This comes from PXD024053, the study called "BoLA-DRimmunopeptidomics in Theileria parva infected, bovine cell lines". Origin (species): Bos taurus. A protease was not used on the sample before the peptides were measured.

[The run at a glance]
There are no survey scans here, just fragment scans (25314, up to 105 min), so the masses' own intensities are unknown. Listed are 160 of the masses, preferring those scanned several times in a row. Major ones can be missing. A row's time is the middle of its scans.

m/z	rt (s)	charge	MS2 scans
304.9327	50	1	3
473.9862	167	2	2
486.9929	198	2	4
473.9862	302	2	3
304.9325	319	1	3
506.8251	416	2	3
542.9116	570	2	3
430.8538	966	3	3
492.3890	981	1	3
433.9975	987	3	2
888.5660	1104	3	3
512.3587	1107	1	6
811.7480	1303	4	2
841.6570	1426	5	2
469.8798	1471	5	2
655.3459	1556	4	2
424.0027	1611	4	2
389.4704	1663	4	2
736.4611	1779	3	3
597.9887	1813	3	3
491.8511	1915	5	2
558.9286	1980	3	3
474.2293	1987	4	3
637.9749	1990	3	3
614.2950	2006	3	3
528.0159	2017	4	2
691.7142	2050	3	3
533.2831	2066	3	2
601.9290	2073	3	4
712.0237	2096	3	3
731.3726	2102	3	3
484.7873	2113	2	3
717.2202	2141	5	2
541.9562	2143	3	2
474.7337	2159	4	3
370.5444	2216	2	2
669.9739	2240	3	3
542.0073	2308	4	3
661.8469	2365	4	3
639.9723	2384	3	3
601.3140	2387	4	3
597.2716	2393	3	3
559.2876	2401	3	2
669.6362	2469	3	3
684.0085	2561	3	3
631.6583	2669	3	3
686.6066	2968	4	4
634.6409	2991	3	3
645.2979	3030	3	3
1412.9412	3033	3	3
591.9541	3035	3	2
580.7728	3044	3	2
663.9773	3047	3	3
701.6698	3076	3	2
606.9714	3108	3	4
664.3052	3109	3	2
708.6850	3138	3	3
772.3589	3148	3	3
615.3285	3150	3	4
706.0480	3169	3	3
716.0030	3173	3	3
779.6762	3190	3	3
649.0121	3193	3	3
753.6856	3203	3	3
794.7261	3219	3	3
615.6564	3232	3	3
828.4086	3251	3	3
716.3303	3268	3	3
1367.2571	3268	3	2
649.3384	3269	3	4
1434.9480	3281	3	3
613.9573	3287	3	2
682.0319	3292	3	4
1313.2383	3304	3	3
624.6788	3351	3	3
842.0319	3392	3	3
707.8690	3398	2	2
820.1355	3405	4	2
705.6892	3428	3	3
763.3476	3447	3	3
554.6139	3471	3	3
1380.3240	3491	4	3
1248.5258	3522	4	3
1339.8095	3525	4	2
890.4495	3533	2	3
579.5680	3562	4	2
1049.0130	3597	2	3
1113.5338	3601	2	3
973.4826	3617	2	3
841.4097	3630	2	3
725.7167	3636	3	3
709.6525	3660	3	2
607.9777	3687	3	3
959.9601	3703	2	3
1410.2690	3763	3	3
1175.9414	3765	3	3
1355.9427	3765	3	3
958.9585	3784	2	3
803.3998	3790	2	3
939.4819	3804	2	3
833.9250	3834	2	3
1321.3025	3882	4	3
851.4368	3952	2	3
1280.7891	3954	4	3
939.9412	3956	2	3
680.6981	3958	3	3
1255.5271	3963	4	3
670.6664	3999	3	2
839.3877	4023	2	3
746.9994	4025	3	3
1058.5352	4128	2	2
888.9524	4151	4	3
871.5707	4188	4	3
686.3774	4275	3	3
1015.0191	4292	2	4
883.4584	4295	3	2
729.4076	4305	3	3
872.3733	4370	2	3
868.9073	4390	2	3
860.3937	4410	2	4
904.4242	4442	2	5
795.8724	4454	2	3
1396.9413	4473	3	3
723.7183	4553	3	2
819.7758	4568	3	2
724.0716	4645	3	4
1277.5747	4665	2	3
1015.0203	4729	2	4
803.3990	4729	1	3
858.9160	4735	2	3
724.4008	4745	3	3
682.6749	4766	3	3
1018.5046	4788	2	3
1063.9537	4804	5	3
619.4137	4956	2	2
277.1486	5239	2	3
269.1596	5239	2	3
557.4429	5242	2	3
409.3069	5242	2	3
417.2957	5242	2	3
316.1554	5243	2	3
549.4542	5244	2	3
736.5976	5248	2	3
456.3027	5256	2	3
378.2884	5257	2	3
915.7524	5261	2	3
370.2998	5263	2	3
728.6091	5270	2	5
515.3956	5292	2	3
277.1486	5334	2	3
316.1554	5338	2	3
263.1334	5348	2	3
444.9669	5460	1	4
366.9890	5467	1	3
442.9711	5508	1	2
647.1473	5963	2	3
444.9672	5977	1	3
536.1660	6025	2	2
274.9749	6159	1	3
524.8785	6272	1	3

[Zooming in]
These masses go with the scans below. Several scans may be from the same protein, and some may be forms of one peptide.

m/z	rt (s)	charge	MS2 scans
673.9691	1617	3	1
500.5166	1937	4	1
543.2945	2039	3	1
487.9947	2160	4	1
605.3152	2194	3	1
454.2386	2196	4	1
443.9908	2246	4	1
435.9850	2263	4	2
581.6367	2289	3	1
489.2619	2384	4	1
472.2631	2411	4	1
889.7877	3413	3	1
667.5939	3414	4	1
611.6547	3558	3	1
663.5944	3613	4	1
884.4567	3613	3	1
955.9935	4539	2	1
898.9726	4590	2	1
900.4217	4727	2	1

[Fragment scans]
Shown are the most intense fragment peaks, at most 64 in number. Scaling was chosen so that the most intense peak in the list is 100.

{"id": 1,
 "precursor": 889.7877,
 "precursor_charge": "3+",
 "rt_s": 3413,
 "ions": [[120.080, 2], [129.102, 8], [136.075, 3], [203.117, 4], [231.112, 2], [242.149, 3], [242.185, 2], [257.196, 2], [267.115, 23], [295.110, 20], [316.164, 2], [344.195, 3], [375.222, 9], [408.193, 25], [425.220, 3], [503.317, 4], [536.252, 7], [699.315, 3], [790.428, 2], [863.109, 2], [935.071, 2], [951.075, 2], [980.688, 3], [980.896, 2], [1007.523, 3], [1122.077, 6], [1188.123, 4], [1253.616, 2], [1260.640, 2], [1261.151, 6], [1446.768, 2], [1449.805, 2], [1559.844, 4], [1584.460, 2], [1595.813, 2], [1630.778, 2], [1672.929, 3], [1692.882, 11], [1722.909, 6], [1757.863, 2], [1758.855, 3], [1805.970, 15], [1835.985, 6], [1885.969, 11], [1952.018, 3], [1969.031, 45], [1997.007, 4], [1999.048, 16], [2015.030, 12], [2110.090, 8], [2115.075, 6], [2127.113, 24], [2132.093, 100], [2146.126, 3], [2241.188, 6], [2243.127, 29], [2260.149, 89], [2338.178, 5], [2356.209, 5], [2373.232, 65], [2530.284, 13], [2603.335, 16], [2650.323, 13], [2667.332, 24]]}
Peak assignments: 120.08 F immonium, 136.08 Y immonium, 231.11 b2-CH4SO, 242.15 internal LQ, 242.19 internal LK, 257.20 internal KK, 267.12 a2, 295.11 b2, 344.20 b3-CH4SO, 375.22 y3, 408.19 b3, 503.32 y4, 536.25 b4, 699.32 b5, 1449.81 y12, 1692.88 y14, 1805.97 y15, 1952.02 y16-NH3, 1969.03 y16, 2115.08 y17-NH3, 2132.09 y17, 2243.13 y18-NH3, 2260.15 y18, 2356.21 y19-NH3, 2373.23 y19, 2667.33 precursor
Putative peptide: M[+15.9949]FLQYYLNEQGERVYTLKKLD (prob. 99%)

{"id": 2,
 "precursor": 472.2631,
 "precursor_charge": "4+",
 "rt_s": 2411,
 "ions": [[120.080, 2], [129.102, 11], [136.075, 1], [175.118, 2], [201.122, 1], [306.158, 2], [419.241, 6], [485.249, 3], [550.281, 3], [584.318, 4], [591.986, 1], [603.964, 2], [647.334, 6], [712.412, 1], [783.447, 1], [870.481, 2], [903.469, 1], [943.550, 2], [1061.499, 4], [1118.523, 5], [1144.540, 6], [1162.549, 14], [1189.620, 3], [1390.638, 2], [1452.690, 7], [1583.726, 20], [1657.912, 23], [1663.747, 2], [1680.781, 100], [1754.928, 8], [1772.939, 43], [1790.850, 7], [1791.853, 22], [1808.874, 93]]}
Peak assignments: 120.08 F immonium, 136.08 Y immonium, 175.12 y1, 201.12 a2, 485.25 y3, 584.32 y4, 712.41 y5, 783.45 y6, 870.48 y7, 1657.91 y14, 1754.93 y15-H2O, 1772.94 y15
Putative peptide: LDGGLRFEKSAKVYFR (prob. 99%)

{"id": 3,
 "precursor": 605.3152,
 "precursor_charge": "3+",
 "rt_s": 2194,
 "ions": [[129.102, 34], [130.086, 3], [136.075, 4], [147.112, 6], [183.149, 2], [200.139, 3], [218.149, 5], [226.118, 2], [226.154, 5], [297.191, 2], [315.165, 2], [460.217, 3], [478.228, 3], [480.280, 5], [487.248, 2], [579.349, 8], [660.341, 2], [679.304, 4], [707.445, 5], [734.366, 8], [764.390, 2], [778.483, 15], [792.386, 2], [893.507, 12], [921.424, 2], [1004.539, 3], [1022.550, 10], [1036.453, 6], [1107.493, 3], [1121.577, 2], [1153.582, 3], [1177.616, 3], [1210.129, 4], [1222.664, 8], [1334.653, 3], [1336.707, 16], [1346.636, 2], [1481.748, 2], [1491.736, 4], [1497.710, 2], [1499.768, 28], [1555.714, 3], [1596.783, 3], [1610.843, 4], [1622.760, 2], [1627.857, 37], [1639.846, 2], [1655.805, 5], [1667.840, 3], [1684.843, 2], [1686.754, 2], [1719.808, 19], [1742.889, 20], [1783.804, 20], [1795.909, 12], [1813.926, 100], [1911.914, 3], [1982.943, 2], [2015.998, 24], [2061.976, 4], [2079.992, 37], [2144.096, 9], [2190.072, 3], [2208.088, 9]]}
Peak assignments: 129.10 y1-H2O, 130.09 y1-NH3, 136.08 Y immonium, 147.11 y1, 200.14 y2-H2O, 218.15 y2, 315.17 b3, 460.22 b4-H2O, 478.23 b4, 480.28 y4, 579.35 y5, 660.34 y12-NH3++, 679.30 b6, 707.45 y6, 764.39 a7, 778.48 y7, 792.39 b7, 893.51 y8, 921.42 b8, 1004.54 y9-H2O, 1022.55 y9, 1036.45 b9, 1107.49 b10, 1222.66 y11, 1334.65 b12, 1336.71 y12, 1481.75 y13-H2O, 1497.71 b13, 1499.77 y13, 1596.78 b14, 1610.84 y14-NH3, 1627.86 y14, 1742.89 y15, 1813.93 precursor
Putative peptide: ADKYNSLEDAKVYVAK (prob. 99%)

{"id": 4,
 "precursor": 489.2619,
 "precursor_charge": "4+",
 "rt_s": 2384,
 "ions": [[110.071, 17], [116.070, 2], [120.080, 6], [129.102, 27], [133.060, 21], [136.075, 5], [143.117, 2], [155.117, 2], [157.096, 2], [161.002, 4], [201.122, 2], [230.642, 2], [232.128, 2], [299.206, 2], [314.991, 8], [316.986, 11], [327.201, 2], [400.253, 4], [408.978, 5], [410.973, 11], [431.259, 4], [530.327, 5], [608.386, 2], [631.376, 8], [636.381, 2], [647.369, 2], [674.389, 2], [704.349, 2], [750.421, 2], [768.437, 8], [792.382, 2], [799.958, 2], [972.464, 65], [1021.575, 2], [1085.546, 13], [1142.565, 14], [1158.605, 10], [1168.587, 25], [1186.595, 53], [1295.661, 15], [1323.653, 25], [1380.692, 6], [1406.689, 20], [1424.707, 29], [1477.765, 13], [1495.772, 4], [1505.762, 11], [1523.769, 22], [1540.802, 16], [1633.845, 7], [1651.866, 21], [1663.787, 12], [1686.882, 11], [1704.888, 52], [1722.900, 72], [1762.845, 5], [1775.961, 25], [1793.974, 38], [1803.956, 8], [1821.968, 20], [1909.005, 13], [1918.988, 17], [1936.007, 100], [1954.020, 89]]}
Peak assignments: 110.07 H immonium, 120.08 F immonium, 133.06 y1, 136.08 Y immonium, 201.12 internal TV, 230.64 b3++, 232.13 y2, 299.21 internal VKA, 400.25 internal TVKA, 431.26 y4, 530.33 y5, 631.38 y6, 750.42 y7-H2O, 768.44 y7, 972.46 b7, 1085.55 b8, 1158.61 a9, 1168.59 b9-H2O, 1186.60 b9, 1295.66 a10, 1323.65 b10, 1406.69 b11-H2O, 1424.71 b11, 1495.77 a12, 1505.76 b12-H2O, 1523.77 b12, 1633.85 b13-H2O, 1651.87 b13, 1704.89 b14-H2O, 1722.90 b14, 1793.97 a15, 1803.96 b15-H2O, 1821.97 b15, 1954.02 precursor
Putative peptide: FRRYSFDITHTVKAVN (prob. 99%)

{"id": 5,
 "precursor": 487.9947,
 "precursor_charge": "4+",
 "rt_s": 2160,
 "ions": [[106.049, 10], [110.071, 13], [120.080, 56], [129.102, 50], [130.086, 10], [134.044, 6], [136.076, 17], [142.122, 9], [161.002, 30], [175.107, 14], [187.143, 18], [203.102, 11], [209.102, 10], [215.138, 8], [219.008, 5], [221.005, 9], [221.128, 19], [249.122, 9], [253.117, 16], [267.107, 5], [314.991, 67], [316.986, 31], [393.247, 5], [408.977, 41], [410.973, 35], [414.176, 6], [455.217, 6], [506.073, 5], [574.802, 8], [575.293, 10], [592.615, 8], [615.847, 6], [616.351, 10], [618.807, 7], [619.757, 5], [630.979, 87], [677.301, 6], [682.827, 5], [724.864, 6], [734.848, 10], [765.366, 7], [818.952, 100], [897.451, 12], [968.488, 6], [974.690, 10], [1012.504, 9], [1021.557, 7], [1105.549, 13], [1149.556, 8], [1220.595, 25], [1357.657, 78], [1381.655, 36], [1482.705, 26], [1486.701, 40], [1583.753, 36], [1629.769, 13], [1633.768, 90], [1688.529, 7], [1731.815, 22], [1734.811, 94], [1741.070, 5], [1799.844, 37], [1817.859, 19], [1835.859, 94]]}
Peak assignments: 106.05 y1, 110.07 H immonium, 120.08 F immonium, 175.11 internal TT-CO, 187.14 a2, 203.10 internal TT, 209.10 internal HA, 215.14 b2, 221.13 internal TF-CO, 249.12 internal TF, 253.12 y2, 267.11 internal EH, 414.18 internal FEH, 734.85 y12-H2O++, 1012.50 y8, 1149.56 y9, 1220.60 y10, 1357.66 y11, 1486.70 y12, 1633.77 y13, 1734.81 y14, 1817.86 y15-H2O, 1835.86 y15
Putative peptide: ITTFEHAHNMRVMKFS (prob. 99%)

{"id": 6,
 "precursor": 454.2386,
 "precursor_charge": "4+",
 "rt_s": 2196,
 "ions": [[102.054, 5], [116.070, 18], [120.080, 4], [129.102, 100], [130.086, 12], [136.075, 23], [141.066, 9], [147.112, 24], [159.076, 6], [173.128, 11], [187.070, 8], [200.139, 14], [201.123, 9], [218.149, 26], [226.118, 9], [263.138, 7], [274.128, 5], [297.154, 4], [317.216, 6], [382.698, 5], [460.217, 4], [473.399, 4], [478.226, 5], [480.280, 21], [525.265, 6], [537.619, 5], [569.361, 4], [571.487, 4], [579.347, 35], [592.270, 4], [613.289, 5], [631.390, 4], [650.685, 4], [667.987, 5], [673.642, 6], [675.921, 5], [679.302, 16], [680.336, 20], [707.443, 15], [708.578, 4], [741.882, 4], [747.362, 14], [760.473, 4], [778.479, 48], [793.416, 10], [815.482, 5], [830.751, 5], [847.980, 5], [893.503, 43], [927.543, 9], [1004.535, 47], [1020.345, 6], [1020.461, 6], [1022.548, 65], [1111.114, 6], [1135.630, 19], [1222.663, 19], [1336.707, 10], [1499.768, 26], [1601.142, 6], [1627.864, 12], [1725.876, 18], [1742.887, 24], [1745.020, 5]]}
The same neutral mass as scan 3, at another charge and at about the same time. Recurring here: that scan's y7, y8, y9, y11, y12, y13, y14 and y15.
Peak assignments: 102.05 E immonium, 129.10 y1-H2O, 130.09 y1-NH3, 136.08 Y immonium, 147.11 y1, 159.08 a2, 187.07 b2, 200.14 y2-H2O, 201.12 y2-NH3, 218.15 y2, 263.14 internal VY, 297.15 b3-H2O, 317.22 y3, 460.22 b4-H2O, 478.23 b4, 480.28 y4, 579.35 y5, 592.27 b5, 679.30 b6, 707.44 y6, 778.48 y7, 893.50 y8, 1004.54 y9-H2O, 1022.55 y9, 1135.63 y10, 1222.66 y11, 1336.71 y12, 1499.77 y13, 1627.86 y14, 1725.88 y15-NH3, 1742.89 y15
Putative peptide: ADKYNSLEDAKVYVAK (prob. 99%)

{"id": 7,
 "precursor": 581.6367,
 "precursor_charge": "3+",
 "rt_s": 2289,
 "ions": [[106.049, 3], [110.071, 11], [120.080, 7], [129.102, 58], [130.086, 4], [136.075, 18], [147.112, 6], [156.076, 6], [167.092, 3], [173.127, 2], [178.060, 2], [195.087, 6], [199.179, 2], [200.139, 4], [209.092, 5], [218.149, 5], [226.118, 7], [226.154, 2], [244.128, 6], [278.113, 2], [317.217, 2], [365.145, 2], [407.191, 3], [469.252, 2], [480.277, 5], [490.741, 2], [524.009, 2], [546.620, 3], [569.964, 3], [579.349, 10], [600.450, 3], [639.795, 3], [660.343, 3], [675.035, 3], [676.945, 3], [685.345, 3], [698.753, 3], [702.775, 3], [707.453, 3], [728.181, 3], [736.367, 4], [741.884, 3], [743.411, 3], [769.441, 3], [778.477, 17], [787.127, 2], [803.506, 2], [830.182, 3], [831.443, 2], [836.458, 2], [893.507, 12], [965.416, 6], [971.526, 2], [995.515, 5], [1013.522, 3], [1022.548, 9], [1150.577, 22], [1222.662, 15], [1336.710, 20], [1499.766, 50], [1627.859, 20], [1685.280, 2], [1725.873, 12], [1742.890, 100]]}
Compared with scan 3, this peptide measures about 71.04 Da lighter. Recurring here: that scan's y5, y7, y8, y9, y11, y12, y13 and y14. Shifted by that mass: scan 3's b3 to 244.13 (b2 here), b4 to 407.19 (b3 here), b9 to 965.42 (b8 here).
Peak assignments: 129.10 y1-H2O, 130.09 y1-NH3, 136.08 Y immonium, 147.11 y1, 200.14 y2-H2O, 218.15 y2, 226.12 b2-H2O, 244.13 b2, 278.11 internal YN, 317.22 y3, 365.15 internal YNS, 407.19 b3, 480.28 y4, 579.35 y5, 660.34 y12-NH3++, 778.48 y7, 893.51 y8, 965.42 b8, 1022.55 y9, 1222.66 y11, 1336.71 y12, 1499.77 y13, 1627.86 y14, 1742.89 precursor
Putative peptide: DKYNSLEDAKVYVAK (prob. 99%)

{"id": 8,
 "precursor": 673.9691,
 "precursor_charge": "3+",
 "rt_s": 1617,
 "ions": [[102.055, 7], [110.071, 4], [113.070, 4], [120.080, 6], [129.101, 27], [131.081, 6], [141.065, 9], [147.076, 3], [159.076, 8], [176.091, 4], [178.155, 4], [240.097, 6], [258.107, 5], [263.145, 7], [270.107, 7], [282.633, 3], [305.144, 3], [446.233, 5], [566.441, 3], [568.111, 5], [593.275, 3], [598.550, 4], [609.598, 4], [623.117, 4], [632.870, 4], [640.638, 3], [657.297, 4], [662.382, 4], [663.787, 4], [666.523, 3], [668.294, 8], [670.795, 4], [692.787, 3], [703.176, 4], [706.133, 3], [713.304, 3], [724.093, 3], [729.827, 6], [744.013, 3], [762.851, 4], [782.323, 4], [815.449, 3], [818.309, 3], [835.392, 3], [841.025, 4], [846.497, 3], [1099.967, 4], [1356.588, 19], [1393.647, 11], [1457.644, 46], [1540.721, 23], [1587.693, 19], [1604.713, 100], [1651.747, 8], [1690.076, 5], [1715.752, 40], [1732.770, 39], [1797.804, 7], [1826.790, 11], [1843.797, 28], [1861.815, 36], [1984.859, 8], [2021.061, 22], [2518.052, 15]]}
Peak assignments: 102.06 E immonium, 120.08 F immonium, 131.08 a2, 141.07 b2-H2O, 159.08 b2, 270.11 b3-H2O, 305.14 y3, 668.29 precursor-NH3+++, 1715.75 b16, 1732.77 y16, 1826.79 b17-NH3, 1843.80 b17, 1861.82 y17
Putative peptide: TGEKPYTCQQCGKGFSQAS (prob. 80%)

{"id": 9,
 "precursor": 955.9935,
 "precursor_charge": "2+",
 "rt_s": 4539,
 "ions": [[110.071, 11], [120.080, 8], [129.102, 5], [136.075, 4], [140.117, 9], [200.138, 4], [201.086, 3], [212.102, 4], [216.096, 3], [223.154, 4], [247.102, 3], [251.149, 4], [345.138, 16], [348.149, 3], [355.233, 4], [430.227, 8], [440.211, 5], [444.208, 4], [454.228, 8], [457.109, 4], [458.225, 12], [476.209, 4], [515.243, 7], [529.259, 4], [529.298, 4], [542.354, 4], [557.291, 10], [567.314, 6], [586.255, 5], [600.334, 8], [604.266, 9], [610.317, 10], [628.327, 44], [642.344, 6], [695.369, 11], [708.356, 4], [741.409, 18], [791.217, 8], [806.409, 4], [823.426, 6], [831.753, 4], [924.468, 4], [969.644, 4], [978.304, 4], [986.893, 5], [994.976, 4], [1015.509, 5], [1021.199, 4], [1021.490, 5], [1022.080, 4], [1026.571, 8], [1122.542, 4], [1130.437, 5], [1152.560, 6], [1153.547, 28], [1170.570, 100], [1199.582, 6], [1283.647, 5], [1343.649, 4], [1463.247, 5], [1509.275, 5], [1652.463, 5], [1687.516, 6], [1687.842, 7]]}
Peak assignments: 201.09 internal EA, 216.10 internal TN, 247.10 y2, 345.14 b4, 348.15 y3, 355.23 internal AIVA, 430.23 a5, 440.21 b5-H2O, 454.23 internal PELN, 458.23 b5, 476.21 y4, 529.30 a6, 557.29 b6, 567.31 internal PELNI, 586.26 y5-H2O, 600.33 a7, 604.27 y5, 610.32 b7-H2O, 628.33 b7, 695.37 internal PELNIQ, 741.41 b8, 1152.56 y10-H2O, 1153.55 y10-NH3, 1170.57 y10, 1283.65 y11
Putative peptide: SGEAIVAIPELNIQQTNN (prob. 99%)

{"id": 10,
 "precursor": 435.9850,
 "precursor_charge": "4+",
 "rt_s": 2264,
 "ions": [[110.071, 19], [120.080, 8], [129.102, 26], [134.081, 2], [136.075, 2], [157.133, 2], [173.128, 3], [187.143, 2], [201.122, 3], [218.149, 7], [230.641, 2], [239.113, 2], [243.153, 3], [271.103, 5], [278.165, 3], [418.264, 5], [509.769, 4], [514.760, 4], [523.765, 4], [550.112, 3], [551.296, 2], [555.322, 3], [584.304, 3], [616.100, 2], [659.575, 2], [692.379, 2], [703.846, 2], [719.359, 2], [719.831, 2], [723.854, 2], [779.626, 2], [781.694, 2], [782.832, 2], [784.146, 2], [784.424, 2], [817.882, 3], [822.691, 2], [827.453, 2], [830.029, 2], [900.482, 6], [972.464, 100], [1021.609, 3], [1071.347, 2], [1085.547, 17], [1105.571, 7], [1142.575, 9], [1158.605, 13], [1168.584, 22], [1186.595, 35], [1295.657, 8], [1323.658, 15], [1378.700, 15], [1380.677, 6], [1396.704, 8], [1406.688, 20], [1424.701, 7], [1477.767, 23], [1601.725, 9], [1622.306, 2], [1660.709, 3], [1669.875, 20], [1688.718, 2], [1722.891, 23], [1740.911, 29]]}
Relative to scan 4, this peptide measures about 213.11 Da lighter. The peaks in common include that scan's b3++, b7, b8, b9, b10 and b11. Shifted by that mass: that scan's y4 to 218.15 (y2 here), y6 to 418.26 (y4 here), y7 to 555.32 (y5 here).
Peak assignments: 110.07 H immonium, 120.08 F immonium, 136.08 Y immonium, 201.12 y2-NH3, 218.15 y2, 230.64 b3++, 239.11 internal TH, 278.17 y5++, 418.26 y4, 551.30 b13+++, 555.32 y5, 703.85 b11-H2O++, 972.46 b7, 1085.55 b8, 1158.61 a9, 1168.58 b9-H2O, 1186.60 b9, 1295.66 a10, 1323.66 b10, 1396.70 a11, 1406.69 b11-H2O, 1424.70 b11, 1740.91 precursor
Putative peptide: FRRYSFDITHTVKA (prob. 99%)

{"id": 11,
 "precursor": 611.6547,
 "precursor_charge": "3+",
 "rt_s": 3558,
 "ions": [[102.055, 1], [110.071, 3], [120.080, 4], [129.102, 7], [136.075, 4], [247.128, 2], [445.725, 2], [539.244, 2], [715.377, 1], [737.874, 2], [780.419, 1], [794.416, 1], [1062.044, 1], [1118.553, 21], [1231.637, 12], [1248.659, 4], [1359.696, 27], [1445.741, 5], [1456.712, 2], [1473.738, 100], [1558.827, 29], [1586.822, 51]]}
Peak assignments: 136.08 Y immonium, 247.13 y2, 445.73 b7++, 1118.55 b9, 1231.64 b10, 1359.70 b11, 1445.74 a12, 1456.71 b12-NH3, 1473.74 b12, 1558.83 a13, 1586.82 b13
Putative peptide: IRAYRDDIDLQNLID (prob. 90%)

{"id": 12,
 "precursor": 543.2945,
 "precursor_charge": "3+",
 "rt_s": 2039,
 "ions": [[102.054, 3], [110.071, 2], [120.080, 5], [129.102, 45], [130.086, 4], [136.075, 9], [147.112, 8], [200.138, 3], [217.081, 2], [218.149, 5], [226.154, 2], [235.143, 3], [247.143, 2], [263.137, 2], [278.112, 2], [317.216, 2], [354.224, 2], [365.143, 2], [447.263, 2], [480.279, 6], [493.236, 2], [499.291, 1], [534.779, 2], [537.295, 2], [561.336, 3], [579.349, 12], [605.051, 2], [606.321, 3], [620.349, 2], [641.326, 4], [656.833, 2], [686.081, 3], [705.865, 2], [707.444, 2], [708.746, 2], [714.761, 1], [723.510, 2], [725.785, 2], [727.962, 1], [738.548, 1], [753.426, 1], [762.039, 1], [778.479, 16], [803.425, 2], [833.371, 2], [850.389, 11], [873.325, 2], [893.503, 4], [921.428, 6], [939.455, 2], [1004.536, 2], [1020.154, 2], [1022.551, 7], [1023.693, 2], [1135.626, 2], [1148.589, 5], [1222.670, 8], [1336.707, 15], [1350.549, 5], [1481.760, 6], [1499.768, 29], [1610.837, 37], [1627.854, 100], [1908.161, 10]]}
Compared with scan 7, the neutral mass is about 115.03 Da lighter. The peaks in common include scan 7's y4, y5, y7, y8, y9, y11, y12 and y13. Shifted by that mass: that scan's b8 to 850.39 (b7 here).
Peak assignments: 102.05 E immonium, 129.10 y1-H2O, 130.09 y1-NH3, 136.08 Y immonium, 147.11 y1, 200.14 y2-H2O, 218.15 y2, 317.22 y3, 354.22 y6++, 365.14 internal YNS, 480.28 y4, 493.24 b4, 537.30 precursor-H2O+++, 579.35 y5, 606.32 b5, 705.87 b12++, 707.44 y6, 778.48 y7, 833.37 b7-NH3, 850.39 b7, 893.50 y8, 921.43 b8, 1004.54 y9-H2O, 1022.55 y9, 1135.63 y10, 1148.59 b10, 1222.67 y11, 1336.71 y12, 1481.76 b13, 1499.77 y13, 1627.85 precursor
Putative peptide: KYNSLEDAKVYVAK (prob. 99%)

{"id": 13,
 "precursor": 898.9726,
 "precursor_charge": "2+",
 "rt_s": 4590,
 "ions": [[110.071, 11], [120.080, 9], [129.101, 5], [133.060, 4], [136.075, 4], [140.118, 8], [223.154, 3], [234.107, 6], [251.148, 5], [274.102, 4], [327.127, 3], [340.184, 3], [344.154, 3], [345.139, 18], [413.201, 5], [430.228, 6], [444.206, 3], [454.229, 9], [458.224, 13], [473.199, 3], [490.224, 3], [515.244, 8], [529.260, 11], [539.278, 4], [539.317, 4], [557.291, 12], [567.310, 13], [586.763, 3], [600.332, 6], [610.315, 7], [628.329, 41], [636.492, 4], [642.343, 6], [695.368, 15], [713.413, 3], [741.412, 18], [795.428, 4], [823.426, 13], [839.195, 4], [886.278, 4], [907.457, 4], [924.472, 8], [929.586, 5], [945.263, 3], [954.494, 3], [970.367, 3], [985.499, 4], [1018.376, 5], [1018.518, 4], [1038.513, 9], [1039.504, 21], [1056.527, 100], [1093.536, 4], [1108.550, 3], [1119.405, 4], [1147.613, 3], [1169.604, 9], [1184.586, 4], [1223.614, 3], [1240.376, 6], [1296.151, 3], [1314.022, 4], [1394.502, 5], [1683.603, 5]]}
Against scan 9, the neutral mass is about 114.04 Da lighter. Recurring here: that scan's b4, b5, b6, b7 and b8. Moved by the same mass: scan 9's y2 to 133.06 (y1 here), y3 to 234.11 (y2 here), y5 to 490.22 (y4 here), y10 to 1056.53 (y9 here), y11 to 1169.60 (y10 here).
Peak assignments: 133.06 y1, 234.11 y2, 274.10 b3, 327.13 b4-H2O, 340.18 internal IPE, 344.15 y3-H2O, 345.14 b4, 430.23 a5, 454.23 internal PELN, 458.22 b5, 473.20 y4-NH3, 490.22 y4, 539.28 b6-H2O, 557.29 b6, 567.31 internal PELNI, 600.33 a7, 610.32 b7-H2O, 628.33 b7, 695.37 internal PELNIQ, 713.41 a8, 741.41 b8, 1038.51 y9-H2O, 1039.50 y9-NH3, 1056.53 y9, 1169.60 y10, 1223.61 y11-NH3
Putative peptide: SGEAIVAIPELNIQQTN (prob. 99%)

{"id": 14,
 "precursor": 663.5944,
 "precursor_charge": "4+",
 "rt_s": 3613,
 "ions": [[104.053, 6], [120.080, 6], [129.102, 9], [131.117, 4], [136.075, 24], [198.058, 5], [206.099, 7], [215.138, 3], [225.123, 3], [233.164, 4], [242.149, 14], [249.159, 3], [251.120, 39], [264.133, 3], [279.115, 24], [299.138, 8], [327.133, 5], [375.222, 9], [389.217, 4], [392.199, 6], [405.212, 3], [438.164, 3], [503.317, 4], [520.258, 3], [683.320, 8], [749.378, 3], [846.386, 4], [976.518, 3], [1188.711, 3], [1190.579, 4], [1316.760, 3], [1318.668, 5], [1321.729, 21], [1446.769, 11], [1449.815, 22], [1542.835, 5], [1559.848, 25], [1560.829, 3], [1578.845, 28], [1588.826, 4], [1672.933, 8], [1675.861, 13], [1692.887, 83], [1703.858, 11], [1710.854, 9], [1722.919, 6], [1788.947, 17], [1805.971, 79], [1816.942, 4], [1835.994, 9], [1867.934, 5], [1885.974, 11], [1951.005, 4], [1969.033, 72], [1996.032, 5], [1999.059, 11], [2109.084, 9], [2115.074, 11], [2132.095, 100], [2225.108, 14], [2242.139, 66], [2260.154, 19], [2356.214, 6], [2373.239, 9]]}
Relative to scan 1, this peptide measures about 15.99 Da lighter. Recurring here: that scan's y4, y12, y14, y15, y16, y17, y18 and y19. Moved by the same mass: that scan's b2 to 279.12, b3 to 392.20, b4 to 520.26, b5 to 683.32.
Peak assignments: 104.05 M immonium, 120.08 F immonium, 136.08 Y immonium, 215.14 internal TL, 242.15 internal LQ, 251.12 a2, 279.12 b2, 299.14 internal YY-CO, 327.13 internal YY, 375.22 y3, 389.22 internal FLQ, 392.20 b3, 405.21 internal LQY, 503.32 y4, 520.26 b4, 683.32 b5, 846.39 b6, 1449.82 y12, 1560.83 y13-H2O, 1578.85 y13, 1675.86 y14-NH3, 1692.89 y14, 1788.95 y15-NH3, 1805.97 y15, 1969.03 y16, 2115.07 y17-NH3, 2132.10 y17, 2242.14 y18-H2O, 2260.15 y18, 2356.21 y19-NH3, 2373.24 y19
Putative peptide: MFLQYYLNEQGERVYTLKKLD (prob. 99%)

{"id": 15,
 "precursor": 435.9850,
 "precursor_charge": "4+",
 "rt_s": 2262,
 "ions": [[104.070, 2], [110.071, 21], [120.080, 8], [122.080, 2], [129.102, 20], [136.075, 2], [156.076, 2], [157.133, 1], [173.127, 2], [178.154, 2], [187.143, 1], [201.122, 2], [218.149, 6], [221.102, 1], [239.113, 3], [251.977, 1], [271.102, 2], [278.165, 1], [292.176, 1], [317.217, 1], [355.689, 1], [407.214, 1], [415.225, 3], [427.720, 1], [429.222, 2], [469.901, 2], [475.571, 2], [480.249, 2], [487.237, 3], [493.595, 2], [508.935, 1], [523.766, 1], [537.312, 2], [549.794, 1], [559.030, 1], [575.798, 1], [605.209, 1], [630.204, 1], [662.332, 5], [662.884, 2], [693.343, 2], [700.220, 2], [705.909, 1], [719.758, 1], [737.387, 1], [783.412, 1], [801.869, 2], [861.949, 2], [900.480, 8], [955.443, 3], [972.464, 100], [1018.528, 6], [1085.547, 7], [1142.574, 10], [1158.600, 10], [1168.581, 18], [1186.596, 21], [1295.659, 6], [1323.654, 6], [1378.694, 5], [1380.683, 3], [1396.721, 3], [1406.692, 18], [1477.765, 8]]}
Same precursor as scan 10 and at about the same time. The peaks in common include scan 10's b7, b8, b9, b10, y2 and y5++.
Peak assignments: 110.07 H immonium, 120.08 F immonium, 136.08 Y immonium, 201.12 y2-NH3, 218.15 y2, 221.10 internal TH-H2O, 239.11 internal TH, 278.17 y5++, 317.22 y3, 355.69 b5++, 429.22 b6++, 475.57 b11+++, 537.31 y5-H2O, 662.33 b10++, 693.34 b5-NH3, 955.44 b7-NH3, 972.46 b7, 1085.55 b8, 1158.60 a9, 1168.58 b9-H2O, 1186.60 b9, 1295.66 a10, 1323.65 b10, 1406.69 b11-H2O
Putative peptide: FRRYSFDITHTVKA (prob. 99%)

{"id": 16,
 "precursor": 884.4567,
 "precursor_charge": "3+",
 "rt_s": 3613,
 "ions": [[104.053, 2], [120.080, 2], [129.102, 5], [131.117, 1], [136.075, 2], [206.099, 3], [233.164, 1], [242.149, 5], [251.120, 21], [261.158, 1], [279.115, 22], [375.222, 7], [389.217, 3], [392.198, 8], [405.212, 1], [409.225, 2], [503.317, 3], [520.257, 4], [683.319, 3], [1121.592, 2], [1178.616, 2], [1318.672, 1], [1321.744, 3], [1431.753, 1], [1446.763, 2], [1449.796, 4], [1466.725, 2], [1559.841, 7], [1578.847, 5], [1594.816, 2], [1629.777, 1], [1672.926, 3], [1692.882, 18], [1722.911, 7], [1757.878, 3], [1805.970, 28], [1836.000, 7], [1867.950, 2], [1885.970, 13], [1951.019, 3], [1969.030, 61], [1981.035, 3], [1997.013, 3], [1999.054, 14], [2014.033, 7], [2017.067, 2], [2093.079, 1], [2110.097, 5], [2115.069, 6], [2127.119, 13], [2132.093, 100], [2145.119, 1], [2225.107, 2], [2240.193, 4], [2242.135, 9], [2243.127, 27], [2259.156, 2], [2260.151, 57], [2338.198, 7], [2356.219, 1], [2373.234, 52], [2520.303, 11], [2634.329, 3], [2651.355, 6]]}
Same neutral mass as scan 14, at another charge and at about the same time. Recurring here: that scan's y12, y13, y14, y15, y16, y17, y18 and y19.
Peak assignments: 104.05 M immonium, 120.08 F immonium, 136.08 Y immonium, 233.16 internal FL-CO, 242.15 internal LQ, 251.12 a2, 261.16 internal FL, 279.12 b2, 375.22 y3, 389.22 internal FLQ, 392.20 b3, 405.21 internal LQY, 503.32 y4, 520.26 b4, 683.32 b5, 1178.62 y19-NH3++, 1321.74 y11, 1449.80 y12, 1578.85 y13, 1692.88 y14, 1805.97 y15, 1951.02 y16-H2O, 1969.03 y16, 2115.07 y17-NH3, 2132.09 y17, 2242.14 y18-H2O, 2243.13 y18-NH3, 2260.15 y18, 2356.22 y19-NH3, 2373.23 y19, 2520.30 y20, 2651.36 precursor
Putative peptide: MFLQYYLNEQGERVYTLKKLD (prob. 99%)

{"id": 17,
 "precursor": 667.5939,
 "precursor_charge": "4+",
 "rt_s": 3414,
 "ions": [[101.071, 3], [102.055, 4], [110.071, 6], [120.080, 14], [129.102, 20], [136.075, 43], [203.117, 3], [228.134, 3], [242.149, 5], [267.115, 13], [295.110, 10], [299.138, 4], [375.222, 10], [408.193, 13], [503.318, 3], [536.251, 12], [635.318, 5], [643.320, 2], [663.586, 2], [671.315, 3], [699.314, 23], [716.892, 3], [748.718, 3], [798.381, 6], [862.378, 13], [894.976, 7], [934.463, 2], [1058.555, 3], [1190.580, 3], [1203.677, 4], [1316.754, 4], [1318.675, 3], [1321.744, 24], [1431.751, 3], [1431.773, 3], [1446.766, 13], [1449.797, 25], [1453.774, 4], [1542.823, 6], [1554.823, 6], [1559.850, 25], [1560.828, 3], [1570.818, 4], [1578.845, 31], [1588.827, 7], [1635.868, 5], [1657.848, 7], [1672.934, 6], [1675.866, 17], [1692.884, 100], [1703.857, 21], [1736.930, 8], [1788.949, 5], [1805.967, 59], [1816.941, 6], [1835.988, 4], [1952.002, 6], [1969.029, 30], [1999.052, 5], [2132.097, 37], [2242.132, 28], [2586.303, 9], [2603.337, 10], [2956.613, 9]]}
Same neutral mass as scan 1, in a different charge state and at about the same time. Recurring here: scan 1's b5, y3, y4, y12, y14, y15, y16 and y17.
Peak assignments: 101.07 Q immonium, 102.06 E immonium, 120.08 F immonium, 136.08 Y immonium, 228.13 internal LN, 242.15 internal LQ, 267.12 a2, 295.11 b2, 375.22 y3, 408.19 b3, 503.32 y4, 536.25 b4, 635.32 b5-CH4SO, 671.32 a5, 699.31 b5, 716.89 y12-NH3++, 798.38 b6-CH4SO, 862.38 b6, 894.98 y15-NH3++, 1321.74 y11, 1449.80 y12, 1560.83 y13-H2O, 1578.85 y13, 1675.87 y14-NH3, 1692.88 y14, 1788.95 y15-NH3, 1805.97 y15, 1952.00 y16-NH3, 1969.03 y16, 2132.10 y17, 2242.13 y18-H2O
Putative peptide: M[+15.9949]FLQYYLNEQGERVYTLKKLD (prob. 99%)

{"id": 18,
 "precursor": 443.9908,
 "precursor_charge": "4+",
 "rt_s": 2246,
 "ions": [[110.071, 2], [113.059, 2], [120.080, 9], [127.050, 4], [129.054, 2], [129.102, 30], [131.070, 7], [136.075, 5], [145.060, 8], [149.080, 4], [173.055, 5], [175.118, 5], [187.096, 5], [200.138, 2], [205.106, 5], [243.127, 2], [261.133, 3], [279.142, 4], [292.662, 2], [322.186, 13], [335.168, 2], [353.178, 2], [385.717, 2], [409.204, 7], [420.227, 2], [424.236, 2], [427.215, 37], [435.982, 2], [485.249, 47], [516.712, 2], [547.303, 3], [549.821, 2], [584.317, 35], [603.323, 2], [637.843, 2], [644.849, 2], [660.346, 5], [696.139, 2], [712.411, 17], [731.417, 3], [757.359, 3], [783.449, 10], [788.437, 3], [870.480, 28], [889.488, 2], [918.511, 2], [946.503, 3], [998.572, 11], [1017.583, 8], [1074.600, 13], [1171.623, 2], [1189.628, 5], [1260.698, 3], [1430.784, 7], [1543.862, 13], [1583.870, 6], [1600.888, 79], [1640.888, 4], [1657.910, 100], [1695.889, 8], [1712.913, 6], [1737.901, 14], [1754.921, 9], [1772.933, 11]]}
Relative to scan 2, the neutral mass is about 113.09 Da lighter. The peaks in common include scan 2's y1, y3, y4, y5, y6, y7 and y14.
Peak assignments: 120.08 F immonium, 136.08 Y immonium, 145.06 a2, 173.06 b2, 175.12 y1, 200.14 internal AK, 243.13 y3++, 292.66 y4++, 322.19 y2, 485.25 y3, 584.32 y4, 637.84 y10++, 644.85 b12++, 712.41 y5, 757.36 b7-H2O, 783.45 y6, 870.48 y7, 998.57 y8, 1171.62 b11-H2O, 1189.63 b11, 1430.78 y11, 1543.86 y12, 1583.87 y13-NH3, 1600.89 y13, 1640.89 y14-NH3, 1657.91 y14, 1772.93 precursor
Putative peptide: DGGLRFEKSAKVYFR (prob. 99%)

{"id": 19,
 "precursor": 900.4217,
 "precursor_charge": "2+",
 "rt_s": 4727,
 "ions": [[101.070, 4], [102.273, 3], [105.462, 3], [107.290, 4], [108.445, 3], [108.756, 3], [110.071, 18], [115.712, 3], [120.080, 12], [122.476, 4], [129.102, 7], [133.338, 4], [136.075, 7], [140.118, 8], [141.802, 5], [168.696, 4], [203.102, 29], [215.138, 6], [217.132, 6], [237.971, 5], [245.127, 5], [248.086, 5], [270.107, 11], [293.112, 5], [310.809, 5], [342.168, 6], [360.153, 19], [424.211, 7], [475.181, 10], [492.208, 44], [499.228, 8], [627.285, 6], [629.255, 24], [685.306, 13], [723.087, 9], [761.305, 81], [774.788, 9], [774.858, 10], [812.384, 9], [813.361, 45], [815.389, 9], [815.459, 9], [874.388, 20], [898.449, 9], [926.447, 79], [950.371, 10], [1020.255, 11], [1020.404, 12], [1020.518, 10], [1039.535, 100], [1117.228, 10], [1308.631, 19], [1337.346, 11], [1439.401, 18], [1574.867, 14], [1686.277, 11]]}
Peak assignments: 101.07 Q immonium, 110.07 H immonium, 120.08 F immonium, 217.13 internal PF-CO, 245.13 internal PF, 248.09 y2, 270.11 internal PGD, 360.15 internal DPF, 475.18 y4-NH3, 492.21 y4, 499.23 b4, 629.26 internal PGDPFD, 685.31 b5, 761.31 y7, 813.36 b6, 874.39 y8, 898.45 a7, 926.45 b7, 1039.54 b8, 1308.63 b11
Putative peptide: VFDHWQILPGDPFDN (prob. 99%)

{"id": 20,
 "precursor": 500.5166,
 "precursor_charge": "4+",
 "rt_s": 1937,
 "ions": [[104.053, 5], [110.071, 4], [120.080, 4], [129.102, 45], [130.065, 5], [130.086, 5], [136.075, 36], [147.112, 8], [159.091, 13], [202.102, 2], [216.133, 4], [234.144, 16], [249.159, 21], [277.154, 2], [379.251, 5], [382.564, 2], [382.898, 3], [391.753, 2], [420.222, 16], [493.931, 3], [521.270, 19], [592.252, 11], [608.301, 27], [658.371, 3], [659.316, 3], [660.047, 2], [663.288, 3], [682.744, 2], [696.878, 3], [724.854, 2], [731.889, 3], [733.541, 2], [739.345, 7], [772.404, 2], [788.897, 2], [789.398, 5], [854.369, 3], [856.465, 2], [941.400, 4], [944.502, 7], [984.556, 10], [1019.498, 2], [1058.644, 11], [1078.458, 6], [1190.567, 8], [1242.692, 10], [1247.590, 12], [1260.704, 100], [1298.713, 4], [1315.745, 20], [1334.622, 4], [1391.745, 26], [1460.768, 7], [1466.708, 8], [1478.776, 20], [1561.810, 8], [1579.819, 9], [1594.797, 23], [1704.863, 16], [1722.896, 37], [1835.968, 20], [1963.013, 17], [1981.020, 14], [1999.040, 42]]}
Peak assignments: 104.05 M immonium, 110.07 H immonium, 120.08 F immonium, 129.10 y1-H2O, 130.09 y1-NH3, 136.08 Y immonium, 147.11 y1, 159.09 W immonium, 202.10 y3-NH3++, 216.13 y2-H2O, 234.14 y2, 249.16 a2, 277.15 b2, 382.56 b9+++, 382.90 b9+++ 13C, 420.22 y3, 521.27 y4, 608.30 y5, 724.85 y12-H2O++, 739.35 y6, 788.90 y13-H2O++, 854.37 y7, 941.40 y8, 1058.64 b8, 1078.46 y9, 1242.69 b10-H2O, 1260.70 b10, 1391.75 b11, 1460.77 b12-H2O, 1466.71 y12, 1478.78 b12, 1561.81 b13-H2O, 1579.82 b13, 1594.80 y13, 1722.90 y14, 1835.97 y15, 1999.04 precursor
Putative peptide: YIKKFKLHSDMSTWSK (prob. 99%)

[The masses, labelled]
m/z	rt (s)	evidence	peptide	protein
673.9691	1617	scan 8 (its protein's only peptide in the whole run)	TGEKPYTCQQCGKGFSQAS (uncertain)	ZNF235, if the peptide is right (rests on one peptide)
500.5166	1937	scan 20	YIKKFKLHSDMSTWSK	MANBA
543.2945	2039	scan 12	KYNSLEDAKVYVAK	TXNDC5
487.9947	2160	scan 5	ITTFEHAHNMRVMKFS	EEF2
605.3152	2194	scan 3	ADKYNSLEDAKVYVAK	TXNDC5
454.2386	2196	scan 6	ADKYNSLEDAKVYVAK	TXNDC5
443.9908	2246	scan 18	DGGLRFEKSAKVYFR	MANBA
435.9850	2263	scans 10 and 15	FRRYSFDITHTVKA	MANBA
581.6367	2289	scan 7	DKYNSLEDAKVYVAK	TXNDC5
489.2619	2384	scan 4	FRRYSFDITHTVKAVN	MANBA
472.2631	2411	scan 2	LDGGLRFEKSAKVYFR	MANBA
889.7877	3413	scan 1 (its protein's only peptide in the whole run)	M[+15.9949]FLQYYLNEQGERVYTLKKLD	NOP10 (rests on one peptide)
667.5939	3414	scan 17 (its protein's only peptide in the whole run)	M[+15.9949]FLQYYLNEQGERVYTLKKLD	NOP10 (rests on one peptide)
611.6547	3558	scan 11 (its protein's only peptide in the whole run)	IRAYRDDIDLQNLID	TSPAN5 (rests on one peptide)
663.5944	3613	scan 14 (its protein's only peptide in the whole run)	MFLQYYLNEQGERVYTLKKLD	NOP10 (rests on one peptide)
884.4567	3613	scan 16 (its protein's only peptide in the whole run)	MFLQYYLNEQGERVYTLKKLD	NOP10 (rests on one peptide)
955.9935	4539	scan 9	SGEAIVAIPELNIQQTNN	MANBA
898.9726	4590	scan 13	SGEAIVAIPELNIQQTN	MANBA
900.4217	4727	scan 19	VFDHWQILPGDPFDN	EEF2

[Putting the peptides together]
- Scans 2, 4, 9, 10, 13, 15, 18 and 20: 7 peptides of Beta-mannosidase (MANBA, Q29444). These scans cover residues 80-95, 123-138, 248-265 and 309-324 of its 879 residues.
- Scans 3, 6, 7 and 12: 3 peptides of Thioredoxin domain-containing protein 5 (TXNDC5, A0A3Q1LUG9). These scans cover residues 108-123 of its 437 residues.
- Scans 5 and 19: 2 peptides of Elongation factor 2 (EEF2, Q3SYU2). These scans cover residues 485-500 and 813-827 of its 858 residues.